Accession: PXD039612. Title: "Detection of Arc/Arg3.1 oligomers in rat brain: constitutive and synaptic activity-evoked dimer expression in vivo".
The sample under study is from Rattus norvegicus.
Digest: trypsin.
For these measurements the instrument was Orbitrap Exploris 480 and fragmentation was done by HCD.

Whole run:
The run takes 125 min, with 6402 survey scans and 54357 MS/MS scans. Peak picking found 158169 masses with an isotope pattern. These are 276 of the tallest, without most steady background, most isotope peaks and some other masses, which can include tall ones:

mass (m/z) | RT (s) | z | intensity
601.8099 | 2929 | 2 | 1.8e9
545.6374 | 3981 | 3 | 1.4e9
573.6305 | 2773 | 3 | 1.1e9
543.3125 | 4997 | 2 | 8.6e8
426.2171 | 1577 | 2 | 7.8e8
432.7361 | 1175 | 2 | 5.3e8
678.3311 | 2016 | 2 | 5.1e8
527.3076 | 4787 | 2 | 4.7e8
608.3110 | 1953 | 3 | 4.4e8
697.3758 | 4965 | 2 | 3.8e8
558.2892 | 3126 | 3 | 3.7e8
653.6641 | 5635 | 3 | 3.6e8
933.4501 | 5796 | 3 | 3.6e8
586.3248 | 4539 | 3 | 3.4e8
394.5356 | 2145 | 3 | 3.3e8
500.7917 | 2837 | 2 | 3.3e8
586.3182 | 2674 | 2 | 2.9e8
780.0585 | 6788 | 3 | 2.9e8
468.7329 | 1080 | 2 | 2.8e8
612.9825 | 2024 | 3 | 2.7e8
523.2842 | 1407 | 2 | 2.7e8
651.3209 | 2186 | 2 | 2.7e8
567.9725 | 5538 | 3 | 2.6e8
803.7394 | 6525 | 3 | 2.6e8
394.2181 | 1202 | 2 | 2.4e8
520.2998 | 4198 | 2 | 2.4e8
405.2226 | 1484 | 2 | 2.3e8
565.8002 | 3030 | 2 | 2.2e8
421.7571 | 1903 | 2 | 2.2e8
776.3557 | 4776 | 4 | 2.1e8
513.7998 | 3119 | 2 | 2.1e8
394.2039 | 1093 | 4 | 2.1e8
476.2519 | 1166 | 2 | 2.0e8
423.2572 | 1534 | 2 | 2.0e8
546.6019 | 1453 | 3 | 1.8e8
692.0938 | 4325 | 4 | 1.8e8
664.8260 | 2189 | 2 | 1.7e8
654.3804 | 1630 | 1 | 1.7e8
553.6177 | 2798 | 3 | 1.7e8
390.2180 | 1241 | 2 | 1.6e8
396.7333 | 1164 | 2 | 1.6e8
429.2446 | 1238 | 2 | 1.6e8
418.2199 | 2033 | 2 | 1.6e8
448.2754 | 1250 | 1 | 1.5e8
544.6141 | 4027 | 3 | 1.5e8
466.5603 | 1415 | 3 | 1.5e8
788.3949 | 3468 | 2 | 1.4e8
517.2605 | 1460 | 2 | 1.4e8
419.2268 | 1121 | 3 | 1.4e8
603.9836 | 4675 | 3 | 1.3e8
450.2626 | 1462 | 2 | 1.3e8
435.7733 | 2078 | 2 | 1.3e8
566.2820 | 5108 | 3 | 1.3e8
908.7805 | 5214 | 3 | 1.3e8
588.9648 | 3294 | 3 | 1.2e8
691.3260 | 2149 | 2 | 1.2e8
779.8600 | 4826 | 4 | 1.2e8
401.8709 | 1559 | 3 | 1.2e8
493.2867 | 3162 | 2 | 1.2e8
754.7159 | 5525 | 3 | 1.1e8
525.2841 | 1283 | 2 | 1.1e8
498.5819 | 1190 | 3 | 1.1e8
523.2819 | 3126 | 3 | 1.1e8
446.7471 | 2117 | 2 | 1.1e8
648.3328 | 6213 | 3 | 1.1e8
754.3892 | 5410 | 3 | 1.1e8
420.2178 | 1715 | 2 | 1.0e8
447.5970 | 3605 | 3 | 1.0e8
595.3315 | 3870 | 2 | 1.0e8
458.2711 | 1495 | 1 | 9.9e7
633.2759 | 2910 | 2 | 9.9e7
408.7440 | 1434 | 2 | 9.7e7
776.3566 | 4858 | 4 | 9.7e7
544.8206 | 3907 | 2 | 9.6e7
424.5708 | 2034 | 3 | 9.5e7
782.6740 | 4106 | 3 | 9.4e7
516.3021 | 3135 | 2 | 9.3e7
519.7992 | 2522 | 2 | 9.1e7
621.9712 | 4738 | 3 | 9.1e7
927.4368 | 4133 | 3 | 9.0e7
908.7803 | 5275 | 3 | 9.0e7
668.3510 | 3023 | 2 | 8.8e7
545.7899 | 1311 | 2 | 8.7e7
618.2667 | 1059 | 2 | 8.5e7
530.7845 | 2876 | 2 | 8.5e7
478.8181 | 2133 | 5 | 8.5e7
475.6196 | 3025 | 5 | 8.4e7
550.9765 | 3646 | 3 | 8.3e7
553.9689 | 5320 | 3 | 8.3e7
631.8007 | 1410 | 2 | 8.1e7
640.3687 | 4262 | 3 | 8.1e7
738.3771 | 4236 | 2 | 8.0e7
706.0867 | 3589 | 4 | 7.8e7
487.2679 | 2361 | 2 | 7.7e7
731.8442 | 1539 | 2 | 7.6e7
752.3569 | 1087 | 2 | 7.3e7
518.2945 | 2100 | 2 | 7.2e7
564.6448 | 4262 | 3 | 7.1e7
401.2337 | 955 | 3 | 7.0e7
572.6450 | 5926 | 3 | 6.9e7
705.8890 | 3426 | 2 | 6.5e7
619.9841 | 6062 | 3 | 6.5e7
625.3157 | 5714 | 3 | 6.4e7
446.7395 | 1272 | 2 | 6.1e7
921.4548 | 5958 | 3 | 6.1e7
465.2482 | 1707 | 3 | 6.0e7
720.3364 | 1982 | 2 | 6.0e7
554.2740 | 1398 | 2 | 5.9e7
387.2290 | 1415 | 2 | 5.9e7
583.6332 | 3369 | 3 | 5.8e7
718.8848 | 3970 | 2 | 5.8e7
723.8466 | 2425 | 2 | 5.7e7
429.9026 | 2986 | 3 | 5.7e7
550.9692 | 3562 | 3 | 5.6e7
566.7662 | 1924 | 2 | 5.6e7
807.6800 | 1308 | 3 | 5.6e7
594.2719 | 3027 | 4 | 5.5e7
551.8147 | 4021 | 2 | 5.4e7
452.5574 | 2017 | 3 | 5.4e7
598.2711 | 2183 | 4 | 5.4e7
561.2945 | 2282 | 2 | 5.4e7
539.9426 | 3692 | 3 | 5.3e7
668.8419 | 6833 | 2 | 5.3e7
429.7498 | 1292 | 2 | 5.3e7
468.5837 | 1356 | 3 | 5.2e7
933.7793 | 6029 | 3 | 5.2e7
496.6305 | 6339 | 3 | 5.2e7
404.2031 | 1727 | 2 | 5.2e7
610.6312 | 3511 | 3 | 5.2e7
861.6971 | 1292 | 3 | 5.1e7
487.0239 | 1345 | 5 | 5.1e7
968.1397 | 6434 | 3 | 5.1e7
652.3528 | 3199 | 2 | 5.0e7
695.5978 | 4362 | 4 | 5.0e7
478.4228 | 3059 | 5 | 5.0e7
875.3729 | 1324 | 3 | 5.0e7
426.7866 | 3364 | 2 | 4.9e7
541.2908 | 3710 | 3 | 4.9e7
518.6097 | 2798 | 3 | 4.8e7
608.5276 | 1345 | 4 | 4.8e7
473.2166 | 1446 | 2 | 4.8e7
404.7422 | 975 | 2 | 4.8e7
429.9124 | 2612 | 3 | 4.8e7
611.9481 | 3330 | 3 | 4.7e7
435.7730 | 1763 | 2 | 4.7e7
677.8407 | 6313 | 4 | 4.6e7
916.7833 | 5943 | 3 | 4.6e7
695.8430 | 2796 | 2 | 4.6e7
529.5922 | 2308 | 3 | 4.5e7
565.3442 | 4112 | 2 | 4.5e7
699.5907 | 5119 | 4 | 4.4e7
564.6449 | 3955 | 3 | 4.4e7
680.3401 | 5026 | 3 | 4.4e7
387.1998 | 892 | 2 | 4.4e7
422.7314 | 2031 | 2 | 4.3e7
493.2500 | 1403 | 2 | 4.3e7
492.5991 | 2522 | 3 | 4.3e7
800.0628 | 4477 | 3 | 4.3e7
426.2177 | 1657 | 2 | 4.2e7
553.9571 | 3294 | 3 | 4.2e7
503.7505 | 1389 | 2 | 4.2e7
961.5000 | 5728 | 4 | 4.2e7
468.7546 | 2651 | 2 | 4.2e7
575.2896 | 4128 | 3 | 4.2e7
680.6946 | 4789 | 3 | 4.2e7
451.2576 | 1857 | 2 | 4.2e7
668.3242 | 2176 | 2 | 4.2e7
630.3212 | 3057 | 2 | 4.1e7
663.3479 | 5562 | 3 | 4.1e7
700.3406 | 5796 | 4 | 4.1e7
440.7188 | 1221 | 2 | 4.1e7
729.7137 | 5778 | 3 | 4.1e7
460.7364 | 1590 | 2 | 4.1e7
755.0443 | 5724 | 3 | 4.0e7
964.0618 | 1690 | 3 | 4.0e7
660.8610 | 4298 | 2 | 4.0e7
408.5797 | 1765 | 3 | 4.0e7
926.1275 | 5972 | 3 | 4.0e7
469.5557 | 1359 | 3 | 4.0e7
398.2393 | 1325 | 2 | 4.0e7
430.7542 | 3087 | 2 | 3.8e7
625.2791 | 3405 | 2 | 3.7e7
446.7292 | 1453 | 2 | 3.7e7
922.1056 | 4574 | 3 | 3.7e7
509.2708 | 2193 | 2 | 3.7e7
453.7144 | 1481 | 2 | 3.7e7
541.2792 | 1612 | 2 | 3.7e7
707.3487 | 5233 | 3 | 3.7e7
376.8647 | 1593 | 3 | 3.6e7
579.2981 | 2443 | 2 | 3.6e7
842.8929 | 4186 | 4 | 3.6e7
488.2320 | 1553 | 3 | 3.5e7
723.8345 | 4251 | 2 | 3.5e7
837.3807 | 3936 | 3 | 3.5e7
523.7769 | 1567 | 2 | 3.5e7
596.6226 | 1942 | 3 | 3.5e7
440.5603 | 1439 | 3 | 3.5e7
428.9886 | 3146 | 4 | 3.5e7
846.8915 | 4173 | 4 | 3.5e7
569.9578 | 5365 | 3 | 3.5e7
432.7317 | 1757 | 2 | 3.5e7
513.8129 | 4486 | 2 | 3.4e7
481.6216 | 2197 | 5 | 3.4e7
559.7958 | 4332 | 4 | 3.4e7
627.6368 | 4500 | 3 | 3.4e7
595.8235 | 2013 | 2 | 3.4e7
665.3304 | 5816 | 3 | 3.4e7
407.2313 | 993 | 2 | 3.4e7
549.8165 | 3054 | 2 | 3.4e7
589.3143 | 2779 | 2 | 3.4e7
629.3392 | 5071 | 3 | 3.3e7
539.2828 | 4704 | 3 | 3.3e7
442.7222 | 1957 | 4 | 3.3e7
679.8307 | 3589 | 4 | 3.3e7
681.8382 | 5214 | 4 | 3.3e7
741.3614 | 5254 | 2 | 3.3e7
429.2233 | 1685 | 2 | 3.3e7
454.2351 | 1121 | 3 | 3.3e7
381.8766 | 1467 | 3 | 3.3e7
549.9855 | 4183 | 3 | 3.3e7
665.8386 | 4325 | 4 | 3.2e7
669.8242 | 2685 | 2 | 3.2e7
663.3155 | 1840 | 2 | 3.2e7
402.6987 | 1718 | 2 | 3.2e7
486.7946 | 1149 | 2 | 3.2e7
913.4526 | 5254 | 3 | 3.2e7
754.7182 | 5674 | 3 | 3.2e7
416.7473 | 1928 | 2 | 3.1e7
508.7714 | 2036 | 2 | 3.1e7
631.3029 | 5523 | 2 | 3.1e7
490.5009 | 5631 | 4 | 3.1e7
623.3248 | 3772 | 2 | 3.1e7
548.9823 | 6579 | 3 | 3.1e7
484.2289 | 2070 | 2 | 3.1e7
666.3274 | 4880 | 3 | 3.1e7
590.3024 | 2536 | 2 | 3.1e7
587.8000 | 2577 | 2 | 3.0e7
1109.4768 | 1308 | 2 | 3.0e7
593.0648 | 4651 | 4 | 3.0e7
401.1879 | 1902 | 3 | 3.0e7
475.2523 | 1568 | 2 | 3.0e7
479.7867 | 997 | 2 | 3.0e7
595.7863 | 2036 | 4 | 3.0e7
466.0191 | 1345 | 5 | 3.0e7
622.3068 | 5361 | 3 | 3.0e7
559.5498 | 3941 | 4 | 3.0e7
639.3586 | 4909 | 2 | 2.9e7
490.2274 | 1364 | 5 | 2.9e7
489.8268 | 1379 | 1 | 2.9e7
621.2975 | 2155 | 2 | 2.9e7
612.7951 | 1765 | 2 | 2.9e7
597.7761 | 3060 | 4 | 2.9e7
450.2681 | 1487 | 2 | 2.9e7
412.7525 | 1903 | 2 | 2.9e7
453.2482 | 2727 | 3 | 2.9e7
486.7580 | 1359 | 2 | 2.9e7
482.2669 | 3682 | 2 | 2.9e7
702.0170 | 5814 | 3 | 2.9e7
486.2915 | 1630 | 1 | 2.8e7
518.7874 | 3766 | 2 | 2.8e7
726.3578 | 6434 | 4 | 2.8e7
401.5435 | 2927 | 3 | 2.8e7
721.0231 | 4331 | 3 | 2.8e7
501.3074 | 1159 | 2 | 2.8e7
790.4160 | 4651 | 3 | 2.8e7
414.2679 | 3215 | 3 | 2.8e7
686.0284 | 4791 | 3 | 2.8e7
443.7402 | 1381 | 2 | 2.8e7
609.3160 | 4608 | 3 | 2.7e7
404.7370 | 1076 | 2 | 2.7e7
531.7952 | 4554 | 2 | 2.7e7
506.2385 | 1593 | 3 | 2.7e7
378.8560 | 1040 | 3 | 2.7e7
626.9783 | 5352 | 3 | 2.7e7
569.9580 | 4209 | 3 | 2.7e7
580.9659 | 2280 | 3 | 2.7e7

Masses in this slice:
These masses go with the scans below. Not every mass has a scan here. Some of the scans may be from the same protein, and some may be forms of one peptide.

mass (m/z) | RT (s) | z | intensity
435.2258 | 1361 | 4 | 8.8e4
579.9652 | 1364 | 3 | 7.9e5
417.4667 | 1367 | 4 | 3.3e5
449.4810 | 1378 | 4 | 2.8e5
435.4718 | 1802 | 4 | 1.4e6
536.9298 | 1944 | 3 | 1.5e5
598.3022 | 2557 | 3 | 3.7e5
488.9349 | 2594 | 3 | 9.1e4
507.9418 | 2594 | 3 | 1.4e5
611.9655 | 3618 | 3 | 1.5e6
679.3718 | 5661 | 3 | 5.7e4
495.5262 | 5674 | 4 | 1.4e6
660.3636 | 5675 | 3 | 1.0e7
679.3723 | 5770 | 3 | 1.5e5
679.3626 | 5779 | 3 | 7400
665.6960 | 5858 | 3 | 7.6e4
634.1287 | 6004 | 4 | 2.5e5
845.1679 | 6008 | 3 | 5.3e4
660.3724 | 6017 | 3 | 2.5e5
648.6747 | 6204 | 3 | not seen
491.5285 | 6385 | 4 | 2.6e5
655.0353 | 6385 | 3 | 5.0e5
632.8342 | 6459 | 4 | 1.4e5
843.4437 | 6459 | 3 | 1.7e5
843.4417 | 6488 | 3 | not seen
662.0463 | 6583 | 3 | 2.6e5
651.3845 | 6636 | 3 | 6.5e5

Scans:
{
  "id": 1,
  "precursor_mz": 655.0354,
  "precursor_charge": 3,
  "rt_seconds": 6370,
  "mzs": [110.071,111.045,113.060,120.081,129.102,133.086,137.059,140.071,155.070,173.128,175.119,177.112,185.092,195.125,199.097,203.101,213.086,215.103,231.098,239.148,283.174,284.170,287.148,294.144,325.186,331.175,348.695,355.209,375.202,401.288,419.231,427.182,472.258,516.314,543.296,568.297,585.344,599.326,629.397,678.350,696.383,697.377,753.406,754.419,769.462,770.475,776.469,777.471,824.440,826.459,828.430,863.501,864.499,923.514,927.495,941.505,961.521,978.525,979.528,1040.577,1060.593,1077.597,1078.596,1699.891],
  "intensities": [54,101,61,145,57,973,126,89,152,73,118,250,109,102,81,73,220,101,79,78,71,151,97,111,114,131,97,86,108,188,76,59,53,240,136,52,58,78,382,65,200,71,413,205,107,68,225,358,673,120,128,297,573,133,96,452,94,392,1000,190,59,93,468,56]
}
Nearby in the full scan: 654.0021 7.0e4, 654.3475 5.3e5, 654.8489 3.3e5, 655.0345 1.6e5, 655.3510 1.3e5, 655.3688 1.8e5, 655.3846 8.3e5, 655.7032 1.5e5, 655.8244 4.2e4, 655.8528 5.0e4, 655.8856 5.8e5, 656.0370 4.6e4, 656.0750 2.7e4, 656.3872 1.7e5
Possible sequences:
1) IPNIFAIGDVVAGPMLAHK [99%]
Source protein: Dihydrolipoyl dehydrogenase, mitochondrial (Dld, Q6P6R2)
Peak annotations: y2 (284.170) | y3 (355.209) | y5 (599.326) | y6 (696.383) | y6^2+ (348.695) | y7 (753.406) | y8 (824.440) | y9 (923.514) | b3 (325.186) | b5 (585.344) | b7 (769.462) | b9 (941.505) | b10 (1040.577) | y1-H2O (129.102) | int. NIF (375.202) | immonium H (110.071) | immonium F (120.081)
Likely interfering peptide: ETVDSFLDLLR, charge 2, m/z 654.35; its peaks: y1 (175.119) | b2 (231.098) | y3 (401.288) | y4 (516.314) | y5 (629.397) | y6 (776.469) | y7 (863.501) | y8 (978.525) | y9 (1077.597)

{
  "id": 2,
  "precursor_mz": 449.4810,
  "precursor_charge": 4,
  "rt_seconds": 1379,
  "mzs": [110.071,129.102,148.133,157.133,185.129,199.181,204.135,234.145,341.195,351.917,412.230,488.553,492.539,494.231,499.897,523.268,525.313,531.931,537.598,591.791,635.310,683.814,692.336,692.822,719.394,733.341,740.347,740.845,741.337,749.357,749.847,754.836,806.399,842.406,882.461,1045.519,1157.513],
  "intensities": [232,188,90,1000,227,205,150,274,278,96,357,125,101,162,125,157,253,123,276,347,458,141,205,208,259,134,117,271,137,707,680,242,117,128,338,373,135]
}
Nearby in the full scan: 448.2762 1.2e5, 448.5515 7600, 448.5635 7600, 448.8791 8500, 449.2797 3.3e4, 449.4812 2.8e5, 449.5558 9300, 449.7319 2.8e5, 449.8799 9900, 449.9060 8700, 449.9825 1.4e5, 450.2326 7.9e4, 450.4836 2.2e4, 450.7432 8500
Possible sequences:
1) ALLNNSHYYH[Carbamidomethyl]LAHGK [90%]
Source protein: Dihydrolipoyl dehydrogenase, mitochondrial (Dld, Q6P6R2)
Peak annotations: y2 (204.135) | y3 (341.195) | y4 (412.230) | y5 (525.313) | y6 (719.394) | y7 (882.461) | y8 (1045.519) | y8^2+ (523.268) | y9^2+ (591.791) | y10^2+ (635.310) | y12^2+ (749.357) | y12^3+ (499.897) | y13^3+ (537.598) | b2 (185.129) | b11^2+ (692.336) | y1-H2O (129.102) | y11-NH3^2+ (683.814) | y12-H2O^2+ (740.347) | y12-NH3^2+ (740.845) | a2 (157.133) | immonium H (110.071)

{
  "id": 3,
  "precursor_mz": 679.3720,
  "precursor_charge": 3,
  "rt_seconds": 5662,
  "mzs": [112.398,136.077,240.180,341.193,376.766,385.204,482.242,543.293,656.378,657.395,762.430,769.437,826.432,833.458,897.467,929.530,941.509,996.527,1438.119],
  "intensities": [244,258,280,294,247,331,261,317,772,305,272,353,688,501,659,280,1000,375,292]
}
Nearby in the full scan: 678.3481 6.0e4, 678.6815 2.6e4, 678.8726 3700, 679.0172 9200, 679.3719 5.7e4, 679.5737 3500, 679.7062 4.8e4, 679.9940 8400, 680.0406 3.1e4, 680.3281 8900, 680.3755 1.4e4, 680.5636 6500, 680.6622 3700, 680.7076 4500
Possible sequences:
1) IPNIFAIGDVVAGPM[Oxidation]LAH[Carbamidomethyl]K [35%]
Source protein: Dihydrolipoyl dehydrogenase, mitochondrial (Dld, Q6P6R2), if the peptide is right
Peak annotations: y2 (341.193) | y6^2+ (385.204) | y7 (826.432) | y8 (897.467) | y9 (996.527) | b6 (656.378) | b9 (941.509) | y7-CH4SO (762.430) | y8-CH4SO (833.458) | int. PNIFA (543.293)

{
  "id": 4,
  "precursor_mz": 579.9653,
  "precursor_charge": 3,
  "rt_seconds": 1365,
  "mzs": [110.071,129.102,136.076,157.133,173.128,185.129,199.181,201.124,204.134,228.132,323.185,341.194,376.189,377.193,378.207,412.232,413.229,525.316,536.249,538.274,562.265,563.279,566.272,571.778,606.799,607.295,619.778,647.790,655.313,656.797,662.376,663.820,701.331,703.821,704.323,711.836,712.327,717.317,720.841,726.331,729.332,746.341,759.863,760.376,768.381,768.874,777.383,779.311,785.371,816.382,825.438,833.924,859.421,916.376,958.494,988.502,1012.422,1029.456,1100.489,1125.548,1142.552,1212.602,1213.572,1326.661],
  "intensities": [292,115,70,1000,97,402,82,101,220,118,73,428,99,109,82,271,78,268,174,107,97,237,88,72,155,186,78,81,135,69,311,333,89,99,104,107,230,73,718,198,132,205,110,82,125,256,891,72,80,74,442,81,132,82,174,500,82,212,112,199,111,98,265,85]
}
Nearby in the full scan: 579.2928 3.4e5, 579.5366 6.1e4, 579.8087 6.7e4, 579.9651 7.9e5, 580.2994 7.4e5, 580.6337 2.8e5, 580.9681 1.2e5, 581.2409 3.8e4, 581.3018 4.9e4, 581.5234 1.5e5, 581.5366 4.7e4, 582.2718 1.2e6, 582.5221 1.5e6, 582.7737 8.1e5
Relative to scan 2, the neutral mass is about 57.02 Da lighter. The peaks in common include that scan's b2, y2, y3, y4 and y5. Shifted by that mass, divided by the ion's charge: that scan's y6 to 662.376, y7 to 825.438, y8 to 988.502, y9^2+ to 563.279, y10^2+ to 606.799.
Possible sequences:
1) ALLNNSHYYHLAHGK [99%]
Source protein: Dihydrolipoyl dehydrogenase, mitochondrial (Dld, Q6P6R2)
Peak annotations: y2 (204.134) | y3 (341.194) | y4 (412.232) | y5 (525.316) | y6 (662.376) | y7 (825.438) | y7^2+ (413.229) | y8 (988.502) | y9 (1125.548) | y9^2+ (563.279) | y10 (1212.602) | y10^2+ (606.799) | y11^2+ (663.820) | y12^2+ (720.841) | y13^2+ (777.383) | y14^2+ (833.924) | b2 (185.129) | b10 (1213.572) | b10^2+ (607.295) | b11 (1326.661) | y1-H2O (129.102) | y3-H2O (323.185) | y12-H2O^2+ (711.836) | y12-NH3^2+ (712.327) | y13-H2O^2+ (768.381) | y13-NH3^2+ (768.874) | b11-NH3^2+ (655.313) | a2 (157.133) | int. LN (228.132) | immonium H (110.071) | immonium Y (136.076)

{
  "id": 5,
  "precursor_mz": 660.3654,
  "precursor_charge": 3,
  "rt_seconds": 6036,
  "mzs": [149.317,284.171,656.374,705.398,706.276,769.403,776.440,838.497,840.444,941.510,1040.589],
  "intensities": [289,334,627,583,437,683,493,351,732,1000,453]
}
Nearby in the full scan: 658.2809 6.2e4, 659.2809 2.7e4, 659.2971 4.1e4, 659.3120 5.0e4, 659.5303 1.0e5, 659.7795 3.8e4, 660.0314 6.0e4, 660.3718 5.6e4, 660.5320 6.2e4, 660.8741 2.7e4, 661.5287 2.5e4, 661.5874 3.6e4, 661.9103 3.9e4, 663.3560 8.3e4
Against scan 1, this peptide measures about 15.99 Da heavier. Shared peaks include scan 1's b9, b10 and y2. Shifted by that mass: scan 1's y7 to 769.403, y8 to 840.444.
Possible sequences:
1) IPNIFAIGDVVAGPM[Oxidation]LAHK [90%]
Source protein: Dihydrolipoyl dehydrogenase, mitochondrial (Dld, Q6P6R2)
Peak annotations: y2 (284.171) | y7 (769.403) | y8 (840.444) | b6 (656.374) | b9 (941.510) | b10 (1040.589) | y8-CH4SO (776.440)

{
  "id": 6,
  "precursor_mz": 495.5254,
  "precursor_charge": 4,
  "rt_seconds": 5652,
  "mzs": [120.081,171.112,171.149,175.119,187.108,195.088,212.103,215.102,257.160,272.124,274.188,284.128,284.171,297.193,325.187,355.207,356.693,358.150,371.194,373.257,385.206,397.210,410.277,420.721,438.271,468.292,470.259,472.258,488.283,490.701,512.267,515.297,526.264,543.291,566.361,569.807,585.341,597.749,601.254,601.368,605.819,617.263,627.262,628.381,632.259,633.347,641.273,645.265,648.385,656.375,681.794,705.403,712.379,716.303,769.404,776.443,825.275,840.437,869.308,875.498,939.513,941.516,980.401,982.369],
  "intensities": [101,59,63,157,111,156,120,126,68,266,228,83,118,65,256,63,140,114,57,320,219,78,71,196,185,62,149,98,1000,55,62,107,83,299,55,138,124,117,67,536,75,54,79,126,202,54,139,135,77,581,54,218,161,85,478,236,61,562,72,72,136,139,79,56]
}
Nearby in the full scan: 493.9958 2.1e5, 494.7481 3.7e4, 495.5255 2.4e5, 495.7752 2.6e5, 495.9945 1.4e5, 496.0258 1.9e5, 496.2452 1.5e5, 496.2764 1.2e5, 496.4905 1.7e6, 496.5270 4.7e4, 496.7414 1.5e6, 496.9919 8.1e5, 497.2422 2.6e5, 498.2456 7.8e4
The same neutral mass as scan 5, at another charge, but 6 min earlier. Recurring here: that scan's b6, b9, y2, y7 and y8.
Possible sequences:
1) IPNIFAIGDVVAGPM[Oxidation]LAHK [99%]
Source protein: Dihydrolipoyl dehydrogenase, mitochondrial (Dld, Q6P6R2)
Peak annotations: y2 (284.171) | y3 (355.207) | y4 (468.292) | y6 (712.379) | y6^2+ (356.693) | y7 (769.404) | y7^2+ (385.206) | y8 (840.437) | y8^2+ (420.721) | y9 (939.513) | y9^2+ (470.259) | y12^2+ (605.819) | b3 (325.187) | b4 (438.271) | b5 (585.341) | b6 (656.375) | b9 (941.516) | y6-CH4SO (648.385) | y7-CH4SO (705.403) | y8-CH4SO (776.443) | a3 (297.193) | a4 (410.277) | a6 (628.381) | int. GDV (272.124) | int. GDVV (371.194) | int. PNIF (472.258) | int. PNIFA (543.291) | immonium F (120.081)

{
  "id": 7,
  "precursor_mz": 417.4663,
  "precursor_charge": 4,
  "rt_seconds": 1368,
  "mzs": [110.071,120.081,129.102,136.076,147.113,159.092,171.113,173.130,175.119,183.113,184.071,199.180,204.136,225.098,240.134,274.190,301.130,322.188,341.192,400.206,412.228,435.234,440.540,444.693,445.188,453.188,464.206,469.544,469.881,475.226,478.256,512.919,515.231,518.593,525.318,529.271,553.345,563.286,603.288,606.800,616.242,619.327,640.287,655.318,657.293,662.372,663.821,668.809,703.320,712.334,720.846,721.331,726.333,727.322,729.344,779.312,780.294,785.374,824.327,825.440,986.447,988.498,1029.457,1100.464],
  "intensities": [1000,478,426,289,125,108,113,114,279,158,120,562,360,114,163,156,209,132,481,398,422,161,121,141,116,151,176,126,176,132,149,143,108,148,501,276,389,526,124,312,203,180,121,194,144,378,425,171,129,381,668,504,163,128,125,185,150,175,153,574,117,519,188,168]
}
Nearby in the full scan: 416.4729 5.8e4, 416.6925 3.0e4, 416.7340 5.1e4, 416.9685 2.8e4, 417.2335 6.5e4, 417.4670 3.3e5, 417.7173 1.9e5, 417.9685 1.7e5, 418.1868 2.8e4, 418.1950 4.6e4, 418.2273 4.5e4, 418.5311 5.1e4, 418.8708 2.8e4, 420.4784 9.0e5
Relative to scan 4, the neutral mass is about 71.04 Da lighter. Recurring here: that scan's y4, y5, y6, y7, y8, y9^2+, y10^2+ and y12^2+.
Possible sequences:
1) LLNNSHYYHLAHGK [99%]
Source protein: Dihydrolipoyl dehydrogenase, mitochondrial (Dld, Q6P6R2)
Peak annotations: y1 (147.113) | y2 (204.136) | y3 (341.192) | y4 (412.228) | y5 (525.318) | y6 (662.372) | y7 (825.440) | y8 (988.498) | y9^2+ (563.286) | y10^2+ (606.800) | y12^2+ (720.846) | y13^3+ (518.593) | b11^2+ (663.821) | y1-H2O (129.102) | y12-NH3^2+ (712.334) | b11-NH3^2+ (655.318) | a2 (199.180) | int. SH (225.098) | int. HY (301.130) | int. HLA (322.188) | int. NNSH (453.188) | immonium H (110.071) | immonium Y (136.076)

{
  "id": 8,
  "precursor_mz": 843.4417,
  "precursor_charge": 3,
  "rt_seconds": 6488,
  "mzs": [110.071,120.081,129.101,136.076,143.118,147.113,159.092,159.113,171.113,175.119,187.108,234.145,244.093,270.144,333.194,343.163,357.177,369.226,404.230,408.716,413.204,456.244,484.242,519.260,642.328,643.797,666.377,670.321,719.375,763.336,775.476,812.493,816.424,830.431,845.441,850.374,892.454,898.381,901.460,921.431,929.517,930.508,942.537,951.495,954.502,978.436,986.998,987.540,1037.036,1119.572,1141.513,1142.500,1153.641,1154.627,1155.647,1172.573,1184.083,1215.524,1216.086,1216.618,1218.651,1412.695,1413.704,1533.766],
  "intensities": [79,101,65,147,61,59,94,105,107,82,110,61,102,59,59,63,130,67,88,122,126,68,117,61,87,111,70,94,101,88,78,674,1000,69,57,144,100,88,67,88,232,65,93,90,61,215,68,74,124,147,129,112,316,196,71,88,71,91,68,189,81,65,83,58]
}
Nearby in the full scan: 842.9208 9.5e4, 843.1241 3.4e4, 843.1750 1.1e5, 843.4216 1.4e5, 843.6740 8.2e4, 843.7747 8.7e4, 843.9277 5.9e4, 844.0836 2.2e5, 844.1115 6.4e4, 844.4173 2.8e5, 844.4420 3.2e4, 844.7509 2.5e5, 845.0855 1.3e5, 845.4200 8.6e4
Possible sequences:
1) LGADVTAVEFLGHVGGIGIDMEISK [90%]
Source protein: Dihydrolipoyl dehydrogenase, mitochondrial (Dld, Q6P6R2)
Peak annotations: y1 (147.113) | y2 (234.145) | y8 (892.454) | y11 (1119.572) | y12 (1218.651) | y17^2+ (901.460) | y20^2+ (1037.036) | b2 (171.113) | b4 (357.177) | b5 (456.244) | y1-H2O (129.101) | a2 (143.118) | immonium H (110.071) | immonium F (120.081)
Likely interfering peptide: VSDGDTWHVM[Oxidation]GLSSLLPSLDAWK, charge 3, m/z 844.08; its peaks: b2 (187.108) | y2 (333.194) | y3 (404.230) | y4 (519.260) | y6 (719.375) | y7 (816.424) | y8 (929.517)

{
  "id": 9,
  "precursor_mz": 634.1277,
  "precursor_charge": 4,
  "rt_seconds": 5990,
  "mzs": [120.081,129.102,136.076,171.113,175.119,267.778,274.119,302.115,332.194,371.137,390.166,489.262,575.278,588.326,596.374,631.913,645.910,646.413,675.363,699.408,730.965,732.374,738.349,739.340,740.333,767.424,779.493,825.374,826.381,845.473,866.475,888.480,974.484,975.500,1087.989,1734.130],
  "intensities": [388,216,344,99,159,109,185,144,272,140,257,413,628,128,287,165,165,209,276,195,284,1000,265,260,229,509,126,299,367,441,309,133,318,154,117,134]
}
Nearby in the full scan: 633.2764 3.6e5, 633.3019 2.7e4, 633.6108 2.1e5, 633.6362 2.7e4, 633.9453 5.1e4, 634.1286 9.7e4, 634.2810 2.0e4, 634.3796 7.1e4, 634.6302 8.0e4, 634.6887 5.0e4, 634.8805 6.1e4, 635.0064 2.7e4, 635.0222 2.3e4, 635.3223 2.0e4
Possible sequences:
1) KVPEKLVVIGAGVIGVELGSVWQR [90%]
Source protein: Dihydrolipoyl dehydrogenase, mitochondrial (Dld, Q6P6R2)
Peak annotations: y1 (175.119) | y3 (489.262) | y4 (588.326) | y5 (675.363) | y6 (732.374) | y7 (845.473) | b12^2+ (596.374) | b13^2+ (645.910) | b15^2+ (730.965) | b13^2+ 13C (646.413)
Likely interfering peptide: DWSFPYEFSYGADGGAK, charge 3, m/z 632.94; its peaks: b2 (302.115) | y4 (332.194) | y7 (575.278) | y8 (738.349) | y9 (825.374)

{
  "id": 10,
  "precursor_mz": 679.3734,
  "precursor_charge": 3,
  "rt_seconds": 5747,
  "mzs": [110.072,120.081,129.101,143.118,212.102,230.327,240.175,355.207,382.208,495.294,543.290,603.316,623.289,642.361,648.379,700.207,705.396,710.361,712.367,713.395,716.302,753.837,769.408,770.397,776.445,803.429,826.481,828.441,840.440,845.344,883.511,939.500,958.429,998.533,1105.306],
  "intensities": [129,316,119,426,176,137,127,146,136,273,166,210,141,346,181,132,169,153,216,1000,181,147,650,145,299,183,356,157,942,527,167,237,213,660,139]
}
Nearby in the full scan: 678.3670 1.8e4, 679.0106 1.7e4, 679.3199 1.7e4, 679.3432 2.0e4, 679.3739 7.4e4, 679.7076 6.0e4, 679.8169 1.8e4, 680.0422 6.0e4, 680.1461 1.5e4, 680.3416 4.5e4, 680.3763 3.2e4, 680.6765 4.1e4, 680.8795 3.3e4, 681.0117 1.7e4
Relative to scan 5, the neutral mass is about 57.02 Da heavier. Recurring here: scan 5's y7 and y8. Shifted by that mass: that scan's b6 to 713.395, b9 to 998.533.
Possible sequences:
1) [Carbamidomethyl]-IPNIFAIGDVVAGPM[Oxidation]LAHK [75%]
Source protein: Dihydrolipoyl dehydrogenase, mitochondrial (Dld, Q6P6R2), if the peptide is right
Peak annotations: y3 (355.207) | y6 (712.367) | y7 (769.408) | y8 (840.440) | y9 (939.500) | b3 (382.208) | b4 (495.294) | b5 (642.361) | b6 (713.395) | b7 (826.481) | b8 (883.511) | b9 (998.533) | y1-H2O (129.101) | y6-CH4SO (648.379) | y8-CH4SO (776.445) | a1 (143.118) | a2 (240.175) | int. PN (212.102) | int. PNIFA (543.290) | immonium H (110.072) | immonium F (120.081)

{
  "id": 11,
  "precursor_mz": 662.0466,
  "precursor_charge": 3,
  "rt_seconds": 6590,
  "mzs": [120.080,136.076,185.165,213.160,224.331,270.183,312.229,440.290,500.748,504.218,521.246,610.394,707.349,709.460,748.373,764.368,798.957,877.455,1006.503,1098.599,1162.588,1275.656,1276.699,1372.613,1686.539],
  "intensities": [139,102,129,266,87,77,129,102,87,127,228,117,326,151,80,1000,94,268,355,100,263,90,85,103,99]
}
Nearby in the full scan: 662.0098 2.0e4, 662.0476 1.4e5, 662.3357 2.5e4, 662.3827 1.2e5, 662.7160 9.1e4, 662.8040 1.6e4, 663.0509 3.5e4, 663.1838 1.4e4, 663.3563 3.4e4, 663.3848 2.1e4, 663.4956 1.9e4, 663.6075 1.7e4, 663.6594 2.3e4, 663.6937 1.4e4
Possible sequences:
1) LVVIGAGVIGVELGSVW[Dioxidation]QR [85%]
Source protein: Dihydrolipoyl dehydrogenase, mitochondrial (Dld, Q6P6R2)
Peak annotations: y3 (521.246) | y5 (707.349) | y6 (764.368) | y7 (877.455) | y8 (1006.503) | y10 (1162.588) | y11 (1275.656) | b2 (213.160) | b3 (312.229) | b7 (610.394) | b8 (709.460) | y3-NH3 (504.218) | a2 (185.165) | int. VIG (270.183)

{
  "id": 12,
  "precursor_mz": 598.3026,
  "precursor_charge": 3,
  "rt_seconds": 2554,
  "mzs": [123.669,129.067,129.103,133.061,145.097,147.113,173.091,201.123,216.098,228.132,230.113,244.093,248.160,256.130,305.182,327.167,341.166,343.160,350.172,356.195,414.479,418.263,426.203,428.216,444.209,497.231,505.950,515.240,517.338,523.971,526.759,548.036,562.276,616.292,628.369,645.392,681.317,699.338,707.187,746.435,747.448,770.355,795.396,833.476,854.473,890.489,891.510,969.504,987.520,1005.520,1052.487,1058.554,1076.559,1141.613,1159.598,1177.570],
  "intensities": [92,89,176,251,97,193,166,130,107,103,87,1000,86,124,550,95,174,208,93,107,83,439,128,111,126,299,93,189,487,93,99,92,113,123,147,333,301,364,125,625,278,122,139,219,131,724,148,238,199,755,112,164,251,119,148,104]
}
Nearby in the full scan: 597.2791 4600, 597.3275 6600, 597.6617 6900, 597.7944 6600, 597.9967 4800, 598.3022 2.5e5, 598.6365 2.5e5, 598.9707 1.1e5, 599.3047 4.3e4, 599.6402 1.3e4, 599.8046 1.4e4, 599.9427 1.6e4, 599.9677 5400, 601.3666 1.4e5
Possible sequences:
1) N[Deamidated]QVTATTADGSTQVIGTK [95%]
Source protein: Dihydrolipoyl dehydrogenase, mitochondrial (Dld, Q6P6R2)
Peak annotations: y1 (147.113) | y2 (248.160) | y3 (305.182) | y4 (418.263) | y5 (517.338) | y6 (645.392) | y7 (746.435) | y8 (833.476) | y9 (890.489) | y10 (1005.520) | y11 (1076.559) | b2 (244.093) | b3 (343.160) | b4 (444.209) | b5 (515.240) | b6 (616.292) | y1-H2O (129.103) | y4-NH3^2+ (201.123) | y6-NH3 (628.369) | y10-H2O (987.520) | y11-H2O (1058.554) | y12-H2O (1159.598) | b4-H2O (426.203) | b5-H2O (497.231) | b7-H2O (699.338) | a2 (216.098) | int. TA-CO (145.097) | int. TA (173.091) | int. QV (228.132) | int. TQ (230.113)

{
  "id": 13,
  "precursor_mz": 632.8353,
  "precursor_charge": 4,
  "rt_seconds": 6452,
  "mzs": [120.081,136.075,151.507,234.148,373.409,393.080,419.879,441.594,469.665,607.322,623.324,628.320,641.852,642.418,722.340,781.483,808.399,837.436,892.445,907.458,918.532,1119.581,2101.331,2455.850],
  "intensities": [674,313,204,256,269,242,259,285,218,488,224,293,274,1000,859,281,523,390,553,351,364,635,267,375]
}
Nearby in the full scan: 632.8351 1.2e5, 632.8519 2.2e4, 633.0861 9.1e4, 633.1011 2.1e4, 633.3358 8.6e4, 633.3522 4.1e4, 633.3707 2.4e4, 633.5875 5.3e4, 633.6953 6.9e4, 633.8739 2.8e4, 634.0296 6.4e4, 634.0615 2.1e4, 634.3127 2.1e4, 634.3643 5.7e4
Same neutral mass as scan 8, at another charge. Shared peaks include that scan's y2, y8 and y11.
Possible sequences:
1) LGADVTAVEFLGHVGGIGIDMEISK [90%]
Source protein: Dihydrolipoyl dehydrogenase, mitochondrial (Dld, Q6P6R2)
Peak annotations: y2 (234.148) | y5 (607.322) | y6 (722.340) | y8 (892.445) | y11 (1119.581) | b7 (628.320) | immonium F (120.081)

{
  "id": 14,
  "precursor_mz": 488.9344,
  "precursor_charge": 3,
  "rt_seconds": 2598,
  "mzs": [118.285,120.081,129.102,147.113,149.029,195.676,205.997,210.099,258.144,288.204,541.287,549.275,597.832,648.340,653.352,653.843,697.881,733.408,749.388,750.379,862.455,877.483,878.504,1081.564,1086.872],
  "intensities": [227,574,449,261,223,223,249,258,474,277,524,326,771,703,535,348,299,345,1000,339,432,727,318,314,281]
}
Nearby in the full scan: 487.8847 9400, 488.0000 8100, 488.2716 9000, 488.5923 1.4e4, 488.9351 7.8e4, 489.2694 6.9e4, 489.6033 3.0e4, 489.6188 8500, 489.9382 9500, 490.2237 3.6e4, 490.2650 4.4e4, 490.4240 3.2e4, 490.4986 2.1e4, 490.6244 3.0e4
Possible sequences:
1) AAQLGFKTVC[Carbamidomethyl]IEK [99%]
Source protein: Dihydrolipoyl dehydrogenase, mitochondrial (Dld, Q6P6R2)
Peak annotations: y1 (147.113) | y4 (549.275) | y5 (648.340) | y6 (749.388) | y7 (877.483) | y9 (1081.564) | y9^2+ (541.287) | y10^2+ (597.832) | y1-H2O (129.102) | y2-H2O (258.144) | y11-NH3^2+ (653.352) | immonium F (120.081)

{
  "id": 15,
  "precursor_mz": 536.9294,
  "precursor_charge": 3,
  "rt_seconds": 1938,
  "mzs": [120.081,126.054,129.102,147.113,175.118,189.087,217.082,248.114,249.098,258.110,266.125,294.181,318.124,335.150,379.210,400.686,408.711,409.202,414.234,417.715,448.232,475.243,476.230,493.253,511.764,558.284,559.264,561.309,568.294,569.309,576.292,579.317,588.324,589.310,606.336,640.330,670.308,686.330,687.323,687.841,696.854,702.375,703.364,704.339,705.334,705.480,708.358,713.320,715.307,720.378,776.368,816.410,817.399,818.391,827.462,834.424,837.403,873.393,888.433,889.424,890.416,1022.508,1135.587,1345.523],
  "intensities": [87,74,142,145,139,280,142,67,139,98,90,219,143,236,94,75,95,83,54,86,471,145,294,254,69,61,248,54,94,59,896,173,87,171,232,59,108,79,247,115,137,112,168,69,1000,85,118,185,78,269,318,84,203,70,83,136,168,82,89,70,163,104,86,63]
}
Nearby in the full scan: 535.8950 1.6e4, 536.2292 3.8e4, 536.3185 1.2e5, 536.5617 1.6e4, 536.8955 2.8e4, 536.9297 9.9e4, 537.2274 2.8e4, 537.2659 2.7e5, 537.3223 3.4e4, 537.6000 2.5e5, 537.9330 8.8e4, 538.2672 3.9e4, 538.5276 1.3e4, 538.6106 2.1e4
Possible sequences:
1) SEEQLK[Carbamidomethyl]EEGVEFK [75%]
Source protein: Dihydrolipoyl dehydrogenase, mitochondrial (Dld, Q6P6R2), if the peptide is right
Peak annotations: y1 (147.113) | y2 (294.181) | y5 (579.317) | y6 (708.358) | y7 (837.403) | y8 (1022.508) | y8^2+ (511.764) | y9 (1135.587) | y9^2+ (568.294) | y11^2+ (696.854) | b2 (217.082) | y1-H2O (129.102) | y5-H2O (561.309) | y11-H2O^2+ (687.841) | a2 (189.087) | a3 (318.124) | immonium F (120.081)

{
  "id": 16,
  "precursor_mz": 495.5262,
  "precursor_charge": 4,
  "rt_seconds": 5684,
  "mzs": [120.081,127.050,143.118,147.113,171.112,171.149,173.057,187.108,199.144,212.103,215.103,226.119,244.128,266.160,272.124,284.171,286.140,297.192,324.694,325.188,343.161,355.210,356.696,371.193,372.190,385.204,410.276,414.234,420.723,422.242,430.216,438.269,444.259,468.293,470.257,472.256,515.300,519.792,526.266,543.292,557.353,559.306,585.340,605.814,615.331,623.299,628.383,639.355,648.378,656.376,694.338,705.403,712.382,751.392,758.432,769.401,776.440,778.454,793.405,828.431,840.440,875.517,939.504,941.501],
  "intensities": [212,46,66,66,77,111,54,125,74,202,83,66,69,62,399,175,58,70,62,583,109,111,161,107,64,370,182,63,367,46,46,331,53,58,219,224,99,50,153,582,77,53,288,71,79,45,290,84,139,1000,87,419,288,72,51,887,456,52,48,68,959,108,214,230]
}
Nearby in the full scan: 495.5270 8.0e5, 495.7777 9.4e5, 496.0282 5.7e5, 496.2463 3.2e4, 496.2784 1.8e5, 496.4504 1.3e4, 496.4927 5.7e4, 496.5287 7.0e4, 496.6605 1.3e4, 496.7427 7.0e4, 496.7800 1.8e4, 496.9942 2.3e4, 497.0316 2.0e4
The same neutral mass as scan 5, in a different charge state, but 6 min earlier. Shared peaks include scan 5's b6, b9, y2, y7 and y8.
Possible sequences:
1) IPNIFAIGDVVAGPM[Oxidation]LAHK [99%]
Source protein: Dihydrolipoyl dehydrogenase, mitochondrial (Dld, Q6P6R2)
Peak annotations: y1 (147.113) | y2 (284.171) | y3 (355.210) | y4 (468.293) | y5 (615.331) | y6 (712.382) | y6^2+ (356.696) | y7 (769.401) | y7^2+ (385.204) | y8 (840.440) | y8^2+ (420.723) | y9 (939.504) | y9^2+ (470.257) | y10^2+ (519.792) | y12^2+ (605.814) | b3 (325.188) | b4 (438.269) | b5 (585.340) | b6 (656.376) | b9 (941.501) | y2-H2O (266.160) | y6-CH4SO (648.378) | y6-CH4SO^2+ (324.694) | y7-CH4SO (705.403) | y8-CH4SO (776.440) | b6-NH3 (639.355) | a3 (297.192) | a4 (410.276) | a6 (628.383) | int. IG-CO (143.118) | int. IG (171.112) | int. VV-CO (171.149) | int. GD (173.057) | int. DV-CO (187.108) | int. VV (199.144) | int. PN (212.103) | int. DV (215.103) | int. AGP (226.119) | int. GDV (272.124) | int. IGD (286.140) | int. GDVV (371.193) | int. PNIF (472.256) | int. PNIFA (543.292) | immonium F (120.081)

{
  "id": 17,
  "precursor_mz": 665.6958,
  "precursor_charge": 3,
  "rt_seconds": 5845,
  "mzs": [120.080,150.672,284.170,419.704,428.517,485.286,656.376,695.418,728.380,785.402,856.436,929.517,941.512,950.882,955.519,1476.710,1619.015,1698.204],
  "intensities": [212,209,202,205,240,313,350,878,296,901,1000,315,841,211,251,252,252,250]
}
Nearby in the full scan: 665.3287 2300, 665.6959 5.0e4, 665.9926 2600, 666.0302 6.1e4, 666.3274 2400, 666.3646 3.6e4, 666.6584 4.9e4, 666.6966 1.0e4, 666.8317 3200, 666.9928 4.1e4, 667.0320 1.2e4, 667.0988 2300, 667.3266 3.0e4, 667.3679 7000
Possible sequences:
1) IPNIFAIGDVVAGPM[Dioxidation]LAHK [35%]
Source protein: Dihydrolipoyl dehydrogenase, mitochondrial (Dld, Q6P6R2), if the peptide is right
Peak annotations: y2 (284.170) | y6 (728.380) | y7 (785.402) | y8 (856.436) | y9 (955.519) | b6 (656.376) | b9 (941.512) | immonium F (120.080)

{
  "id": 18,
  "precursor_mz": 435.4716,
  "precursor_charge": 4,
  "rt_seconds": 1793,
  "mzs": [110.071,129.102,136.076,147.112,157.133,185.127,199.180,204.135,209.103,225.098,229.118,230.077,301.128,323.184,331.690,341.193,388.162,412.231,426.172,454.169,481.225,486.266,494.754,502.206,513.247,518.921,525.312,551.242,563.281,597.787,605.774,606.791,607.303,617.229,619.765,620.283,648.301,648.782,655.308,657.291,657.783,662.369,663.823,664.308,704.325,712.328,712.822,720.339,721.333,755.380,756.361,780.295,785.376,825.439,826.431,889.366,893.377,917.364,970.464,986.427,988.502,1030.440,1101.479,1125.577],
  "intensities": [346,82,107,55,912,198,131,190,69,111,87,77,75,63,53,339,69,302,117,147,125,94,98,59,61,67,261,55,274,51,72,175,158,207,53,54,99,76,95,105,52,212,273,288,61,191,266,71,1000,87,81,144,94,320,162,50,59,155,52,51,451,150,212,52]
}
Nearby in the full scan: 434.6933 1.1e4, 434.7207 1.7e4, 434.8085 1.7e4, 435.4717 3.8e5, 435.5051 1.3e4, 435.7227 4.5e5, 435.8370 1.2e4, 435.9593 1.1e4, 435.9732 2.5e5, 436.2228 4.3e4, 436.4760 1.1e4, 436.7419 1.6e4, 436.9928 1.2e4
Relative to scan 4, this peptide measures about 0.98 Da heavier. The peaks in common include that scan's y3, y4, y5, y6, y7, y8, y9^2+ and y10^2+. Moved by the same mass, divided by the ion's charge: scan 4's y11^2+ to 664.308, y12^2+ to 721.333.
Possible sequences:
1) ALLNN[Deamidated]SHYYHLAHGK [50%]
2) ALLN[Deamidated]NSHYYHLAHGK [45%]
Source protein: Dihydrolipoyl dehydrogenase, mitochondrial (Dld, Q6P6R2)
Peak annotations (first sequence): y1 (147.112) | y2 (204.135) | y3 (341.193) | y4 (412.231) | y5 (525.312) | y6 (662.369) | y6^2+ (331.690) | y7 (825.439) | y8 (988.502) | y8^2+ (494.754) | y9 (1125.577) | y9^2+ (563.281) | y10^2+ (606.791) | y11^2+ (664.308) | y12^2+ (721.333) | y12^3+ (481.225) | y13^3+ (518.921) | b2 (185.127) | y1-H2O (129.102) | y3-H2O (323.184) | y10-H2O^2+ (597.787) | y12-H2O^2+ (712.328) | y12-NH3^2+ (712.822) | b11-H2O^2+ (655.308) | a2 (157.133) | int. AH (209.103) | int. SH (225.098) | int. NN[Deamidated] (230.077) | int. HY (301.128) | int. SHY (388.162) | int. NN[Deamidated]SH (454.169) | immonium H (110.071) | immonium Y (136.076)

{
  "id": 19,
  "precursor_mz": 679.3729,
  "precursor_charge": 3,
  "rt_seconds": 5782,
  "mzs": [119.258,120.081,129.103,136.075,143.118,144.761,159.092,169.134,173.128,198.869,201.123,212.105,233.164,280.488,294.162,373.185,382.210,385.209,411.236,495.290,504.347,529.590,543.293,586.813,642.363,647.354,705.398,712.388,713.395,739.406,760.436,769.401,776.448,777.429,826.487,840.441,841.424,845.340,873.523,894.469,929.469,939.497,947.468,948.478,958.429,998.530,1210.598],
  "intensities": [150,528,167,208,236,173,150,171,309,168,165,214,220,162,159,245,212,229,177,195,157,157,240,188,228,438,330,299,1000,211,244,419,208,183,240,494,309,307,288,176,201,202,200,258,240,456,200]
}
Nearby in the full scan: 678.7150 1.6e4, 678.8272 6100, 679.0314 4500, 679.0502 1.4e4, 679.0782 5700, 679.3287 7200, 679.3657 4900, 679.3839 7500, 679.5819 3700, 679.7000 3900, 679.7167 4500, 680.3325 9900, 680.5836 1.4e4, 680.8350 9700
Compared with scan 16, this peptide measures about 57.02 Da heavier. The peaks in common include scan 16's y6, y7, y7^2+, y8 and y9. Moved by the same mass: that scan's b3 to 382.210, b4 to 495.290, b5 to 642.363, b6 to 713.395, b9 to 998.530.
Possible sequences:
1) [Carbamidomethyl]-IPNIFAIGDVVAGPM[Oxidation]LAHK [75%]
Source protein: Dihydrolipoyl dehydrogenase, mitochondrial (Dld, Q6P6R2), if the peptide is right
Peak annotations: y6 (712.388) | y7 (769.401) | y7^2+ (385.209) | y8 (840.441) | y9 (939.497) | b3 (382.210) | b4 (495.290) | b5 (642.363) | b6 (713.395) | b7 (826.487) | b9 (998.530) | y1-H2O (129.103) | y8-CH4SO (776.448) | a1 (143.118) | int. PNIFA (543.293) | immonium F (120.081)

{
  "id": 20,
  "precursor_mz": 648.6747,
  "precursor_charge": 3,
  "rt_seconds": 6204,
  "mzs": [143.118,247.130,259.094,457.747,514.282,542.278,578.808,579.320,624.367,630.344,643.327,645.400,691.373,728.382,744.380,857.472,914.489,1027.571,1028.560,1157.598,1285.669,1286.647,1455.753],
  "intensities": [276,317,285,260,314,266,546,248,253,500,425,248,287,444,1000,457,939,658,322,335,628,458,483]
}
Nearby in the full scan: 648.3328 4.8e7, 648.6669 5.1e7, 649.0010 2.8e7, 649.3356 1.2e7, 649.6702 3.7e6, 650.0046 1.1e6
Possible sequences:
1) RPFTQNLGLEELGIELD [99%]
Source protein: Dihydrolipoyl dehydrogenase, mitochondrial (Dld, Q6P6R2)
Peak annotations: y2 (247.130) | b5 (630.344) | b6 (744.380) | b7 (857.472) | b8 (914.489) | b8^2+ (457.747) | b9 (1027.571) | b9^2+ (514.282) | b10^2+ (578.808) | b11 (1285.669) | b11^2+ (643.327) | b13 (1455.753) | b13^2+ (728.382) | int. EE (259.094)

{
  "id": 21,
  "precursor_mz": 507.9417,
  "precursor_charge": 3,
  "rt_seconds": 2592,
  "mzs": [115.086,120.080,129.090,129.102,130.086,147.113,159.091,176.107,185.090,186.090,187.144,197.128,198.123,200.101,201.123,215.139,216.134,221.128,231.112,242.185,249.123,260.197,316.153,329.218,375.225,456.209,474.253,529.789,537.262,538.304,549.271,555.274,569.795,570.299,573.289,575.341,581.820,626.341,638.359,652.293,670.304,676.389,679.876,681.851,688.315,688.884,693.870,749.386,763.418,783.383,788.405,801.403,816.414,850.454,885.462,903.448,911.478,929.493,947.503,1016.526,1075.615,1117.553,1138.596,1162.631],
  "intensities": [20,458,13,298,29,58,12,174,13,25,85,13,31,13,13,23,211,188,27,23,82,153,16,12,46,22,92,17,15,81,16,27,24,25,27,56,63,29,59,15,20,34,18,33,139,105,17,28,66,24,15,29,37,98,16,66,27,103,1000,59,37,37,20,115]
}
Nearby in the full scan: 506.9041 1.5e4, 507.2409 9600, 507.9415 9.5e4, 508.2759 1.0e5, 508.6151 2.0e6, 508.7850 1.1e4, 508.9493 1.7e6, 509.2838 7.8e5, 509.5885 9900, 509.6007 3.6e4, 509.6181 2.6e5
Possible sequences:
1) AAQLGFK[Carbamidomethyl]TVC[Carbamidomethyl]IEK [35%]
Source protein: Dihydrolipoyl dehydrogenase, mitochondrial (Dld, Q6P6R2), if the peptide is right
Peak annotations: y1 (147.113) | y4 (549.271) | y6 (749.386) | y9 (1138.596) | y9^2+ (569.795) | y10^2+ (626.341) | y1-H2O (129.102) | y1-NH3 (130.086) | y11-NH3^2+ (681.851) | b6-H2O (570.299) | a2 (115.086) | immonium F (120.080)

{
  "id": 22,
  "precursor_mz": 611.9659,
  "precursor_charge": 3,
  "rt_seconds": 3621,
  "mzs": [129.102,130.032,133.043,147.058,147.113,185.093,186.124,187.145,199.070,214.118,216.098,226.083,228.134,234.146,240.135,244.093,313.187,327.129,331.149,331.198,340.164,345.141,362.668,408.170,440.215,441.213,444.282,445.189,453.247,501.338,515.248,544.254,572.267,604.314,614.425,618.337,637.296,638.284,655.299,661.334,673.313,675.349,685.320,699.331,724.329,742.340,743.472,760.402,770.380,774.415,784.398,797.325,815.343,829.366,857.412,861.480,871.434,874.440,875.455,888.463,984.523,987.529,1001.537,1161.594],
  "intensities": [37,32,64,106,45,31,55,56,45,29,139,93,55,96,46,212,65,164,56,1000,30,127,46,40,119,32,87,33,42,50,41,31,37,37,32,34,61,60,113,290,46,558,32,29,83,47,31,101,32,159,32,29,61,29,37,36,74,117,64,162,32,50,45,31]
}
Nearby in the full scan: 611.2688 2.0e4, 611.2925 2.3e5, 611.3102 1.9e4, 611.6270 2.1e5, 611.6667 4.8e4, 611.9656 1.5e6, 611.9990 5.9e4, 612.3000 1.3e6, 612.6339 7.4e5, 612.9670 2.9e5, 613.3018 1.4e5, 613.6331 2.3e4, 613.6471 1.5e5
Possible sequences:
1) NETLGGTC[Carbamidomethyl]LNVGC[Propionamide]IPSK [90%]
Source protein: Dihydrolipoyl dehydrogenase, mitochondrial (Dld, Q6P6R2)
Peak annotations: y1 (147.113) | y2 (234.146) | y3 (331.198) | y4 (444.282) | y5 (618.337) | y6 (675.349) | y7 (774.415) | y8 (888.463) | y9 (1001.537) | y10 (1161.594) | b2 (244.093) | b3 (345.141) | b5 (515.248) | b6 (572.267) | b7 (673.313) | y1-H2O (129.102) | y3-H2O (313.187) | y8-NH3 (871.434) | y9-NH3 (984.523) | b2-H2O (226.083) | b3-H2O (327.129) | b4-H2O (440.215) | b7-H2O (655.299) | b8-H2O (815.343) | a2 (216.098) | int. PS (185.093) | int. NV-CO (186.124) | int. NV (214.118) | int. LN (228.134) | int. NVGC[Propionamide] (445.189) | immonium C(cam) (133.043)

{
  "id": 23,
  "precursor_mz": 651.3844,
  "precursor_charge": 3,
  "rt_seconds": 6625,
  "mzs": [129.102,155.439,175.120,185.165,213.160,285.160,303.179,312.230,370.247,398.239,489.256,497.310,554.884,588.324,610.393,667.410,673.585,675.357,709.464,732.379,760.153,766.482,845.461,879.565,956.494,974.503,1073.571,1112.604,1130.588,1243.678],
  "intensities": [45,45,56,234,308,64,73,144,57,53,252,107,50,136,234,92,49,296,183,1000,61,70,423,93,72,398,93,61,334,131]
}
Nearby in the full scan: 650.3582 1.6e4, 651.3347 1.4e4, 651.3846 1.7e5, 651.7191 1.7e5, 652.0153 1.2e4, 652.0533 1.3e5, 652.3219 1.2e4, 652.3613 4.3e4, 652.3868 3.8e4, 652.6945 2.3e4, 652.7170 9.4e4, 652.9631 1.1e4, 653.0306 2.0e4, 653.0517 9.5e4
Relative to scan 11, the neutral mass is about 31.99 Da lighter. Shared peaks include scan 11's b2, b3, b7 and b8. Moved by the same mass: scan 11's y3 to 489.256, y5 to 675.357, y6 to 732.379, y7 to 845.461, y8 to 974.503.
Possible sequences:
1) LVVIGAGVIGVELGSVWQR [99%]
Source protein: Dihydrolipoyl dehydrogenase, mitochondrial (Dld, Q6P6R2)
Peak annotations: y1 (175.120) | y2 (303.179) | y3 (489.256) | y4 (588.324) | y5 (675.357) | y6 (732.379) | y7 (845.461) | y8 (974.503) | y9 (1073.571) | y10 (1130.588) | y11 (1243.678) | b2 (213.160) | b3 (312.230) | b7 (610.393) | b8 (709.464) | b10 (879.565) | y8-H2O (956.494) | a2 (185.165)

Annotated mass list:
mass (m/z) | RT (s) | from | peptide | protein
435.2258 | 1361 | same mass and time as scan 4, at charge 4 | ALLNNSHYYHLAHGK | Dld
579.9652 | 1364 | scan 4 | ALLNNSHYYHLAHGK | Dld
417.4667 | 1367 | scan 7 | LLNNSHYYHLAHGK | Dld
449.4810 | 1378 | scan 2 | ALLNNSHYYH[Carbamidomethyl]LAHGK | Dld
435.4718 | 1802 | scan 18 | ALLNN[Deamidated]SHYYHLAHGK (site uncertain) | Dld
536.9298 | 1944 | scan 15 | SEEQLK[Carbamidomethyl]EEGVEFK (uncertain) | Dld, if the peptide is right
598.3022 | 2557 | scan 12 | N[Deamidated]QVTATTADGSTQVIGTK | Dld
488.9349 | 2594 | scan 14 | AAQLGFKTVC[Carbamidomethyl]IEK | Dld
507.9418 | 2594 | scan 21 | AAQLGFK[Carbamidomethyl]TVC[Carbamidomethyl]IEK (only a guess) | Dld, if the peptide is right
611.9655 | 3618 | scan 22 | NETLGGTC[Carbamidomethyl]LNVGC[Propionamide]IPSK | Dld
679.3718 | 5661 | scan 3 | IPNIFAIGDVVAGPM[Oxidation]LAH[Carbamidomethyl]K (only a guess) | Dld, if the peptide is right
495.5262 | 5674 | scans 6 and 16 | IPNIFAIGDVVAGPM[Oxidation]LAHK | Dld
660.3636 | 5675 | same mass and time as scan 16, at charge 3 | IPNIFAIGDVVAGPM[Oxidation]LAHK | Dld
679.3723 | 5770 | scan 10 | [Carbamidomethyl]-IPNIFAIGDVVAGPM[Oxidation]LAHK (uncertain) | Dld, if the peptide is right
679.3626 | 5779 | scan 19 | [Carbamidomethyl]-IPNIFAIGDVVAGPM[Oxidation]LAHK (uncertain) | Dld, if the peptide is right
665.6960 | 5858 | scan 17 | IPNIFAIGDVVAGPM[Dioxidation]LAHK (only a guess) | Dld, if the peptide is right
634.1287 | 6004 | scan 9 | KVPEKLVVIGAGVIGVELGSVWQR | Dld
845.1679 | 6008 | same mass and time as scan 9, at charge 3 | KVPEKLVVIGAGVIGVELGSVWQR | Dld
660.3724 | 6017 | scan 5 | IPNIFAIGDVVAGPM[Oxidation]LAHK | Dld
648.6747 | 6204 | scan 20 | RPFTQNLGLEELGIELD | Dld
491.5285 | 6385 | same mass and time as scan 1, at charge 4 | IPNIFAIGDVVAGPMLAHK | Dld
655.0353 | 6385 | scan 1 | IPNIFAIGDVVAGPMLAHK | Dld
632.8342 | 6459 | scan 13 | LGADVTAVEFLGHVGGIGIDMEISK | Dld
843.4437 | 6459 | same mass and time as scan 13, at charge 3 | LGADVTAVEFLGHVGGIGIDMEISK | Dld
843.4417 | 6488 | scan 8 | LGADVTAVEFLGHVGGIGIDMEISK | Dld
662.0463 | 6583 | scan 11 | LVVIGAGVIGVELGSVW[Dioxidation]QR | Dld
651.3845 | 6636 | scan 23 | LVVIGAGVIGVELGSVWQR | Dld

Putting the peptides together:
- Scans 1, 2, 4, 5, 6, 7, 8, 9, 11, 12, 13, 14, 16, 18, 20, 22 and 23: 10 peptides of Dihydrolipoyl dehydrogenase, mitochondrial (Dld, Q6P6R2). These scans cover residues 60-104, 160-177, 211-259, 316-332 and 347-365 of its 509 residues. Scans 3, 10, 15, 17, 19 and 21 may belong here too.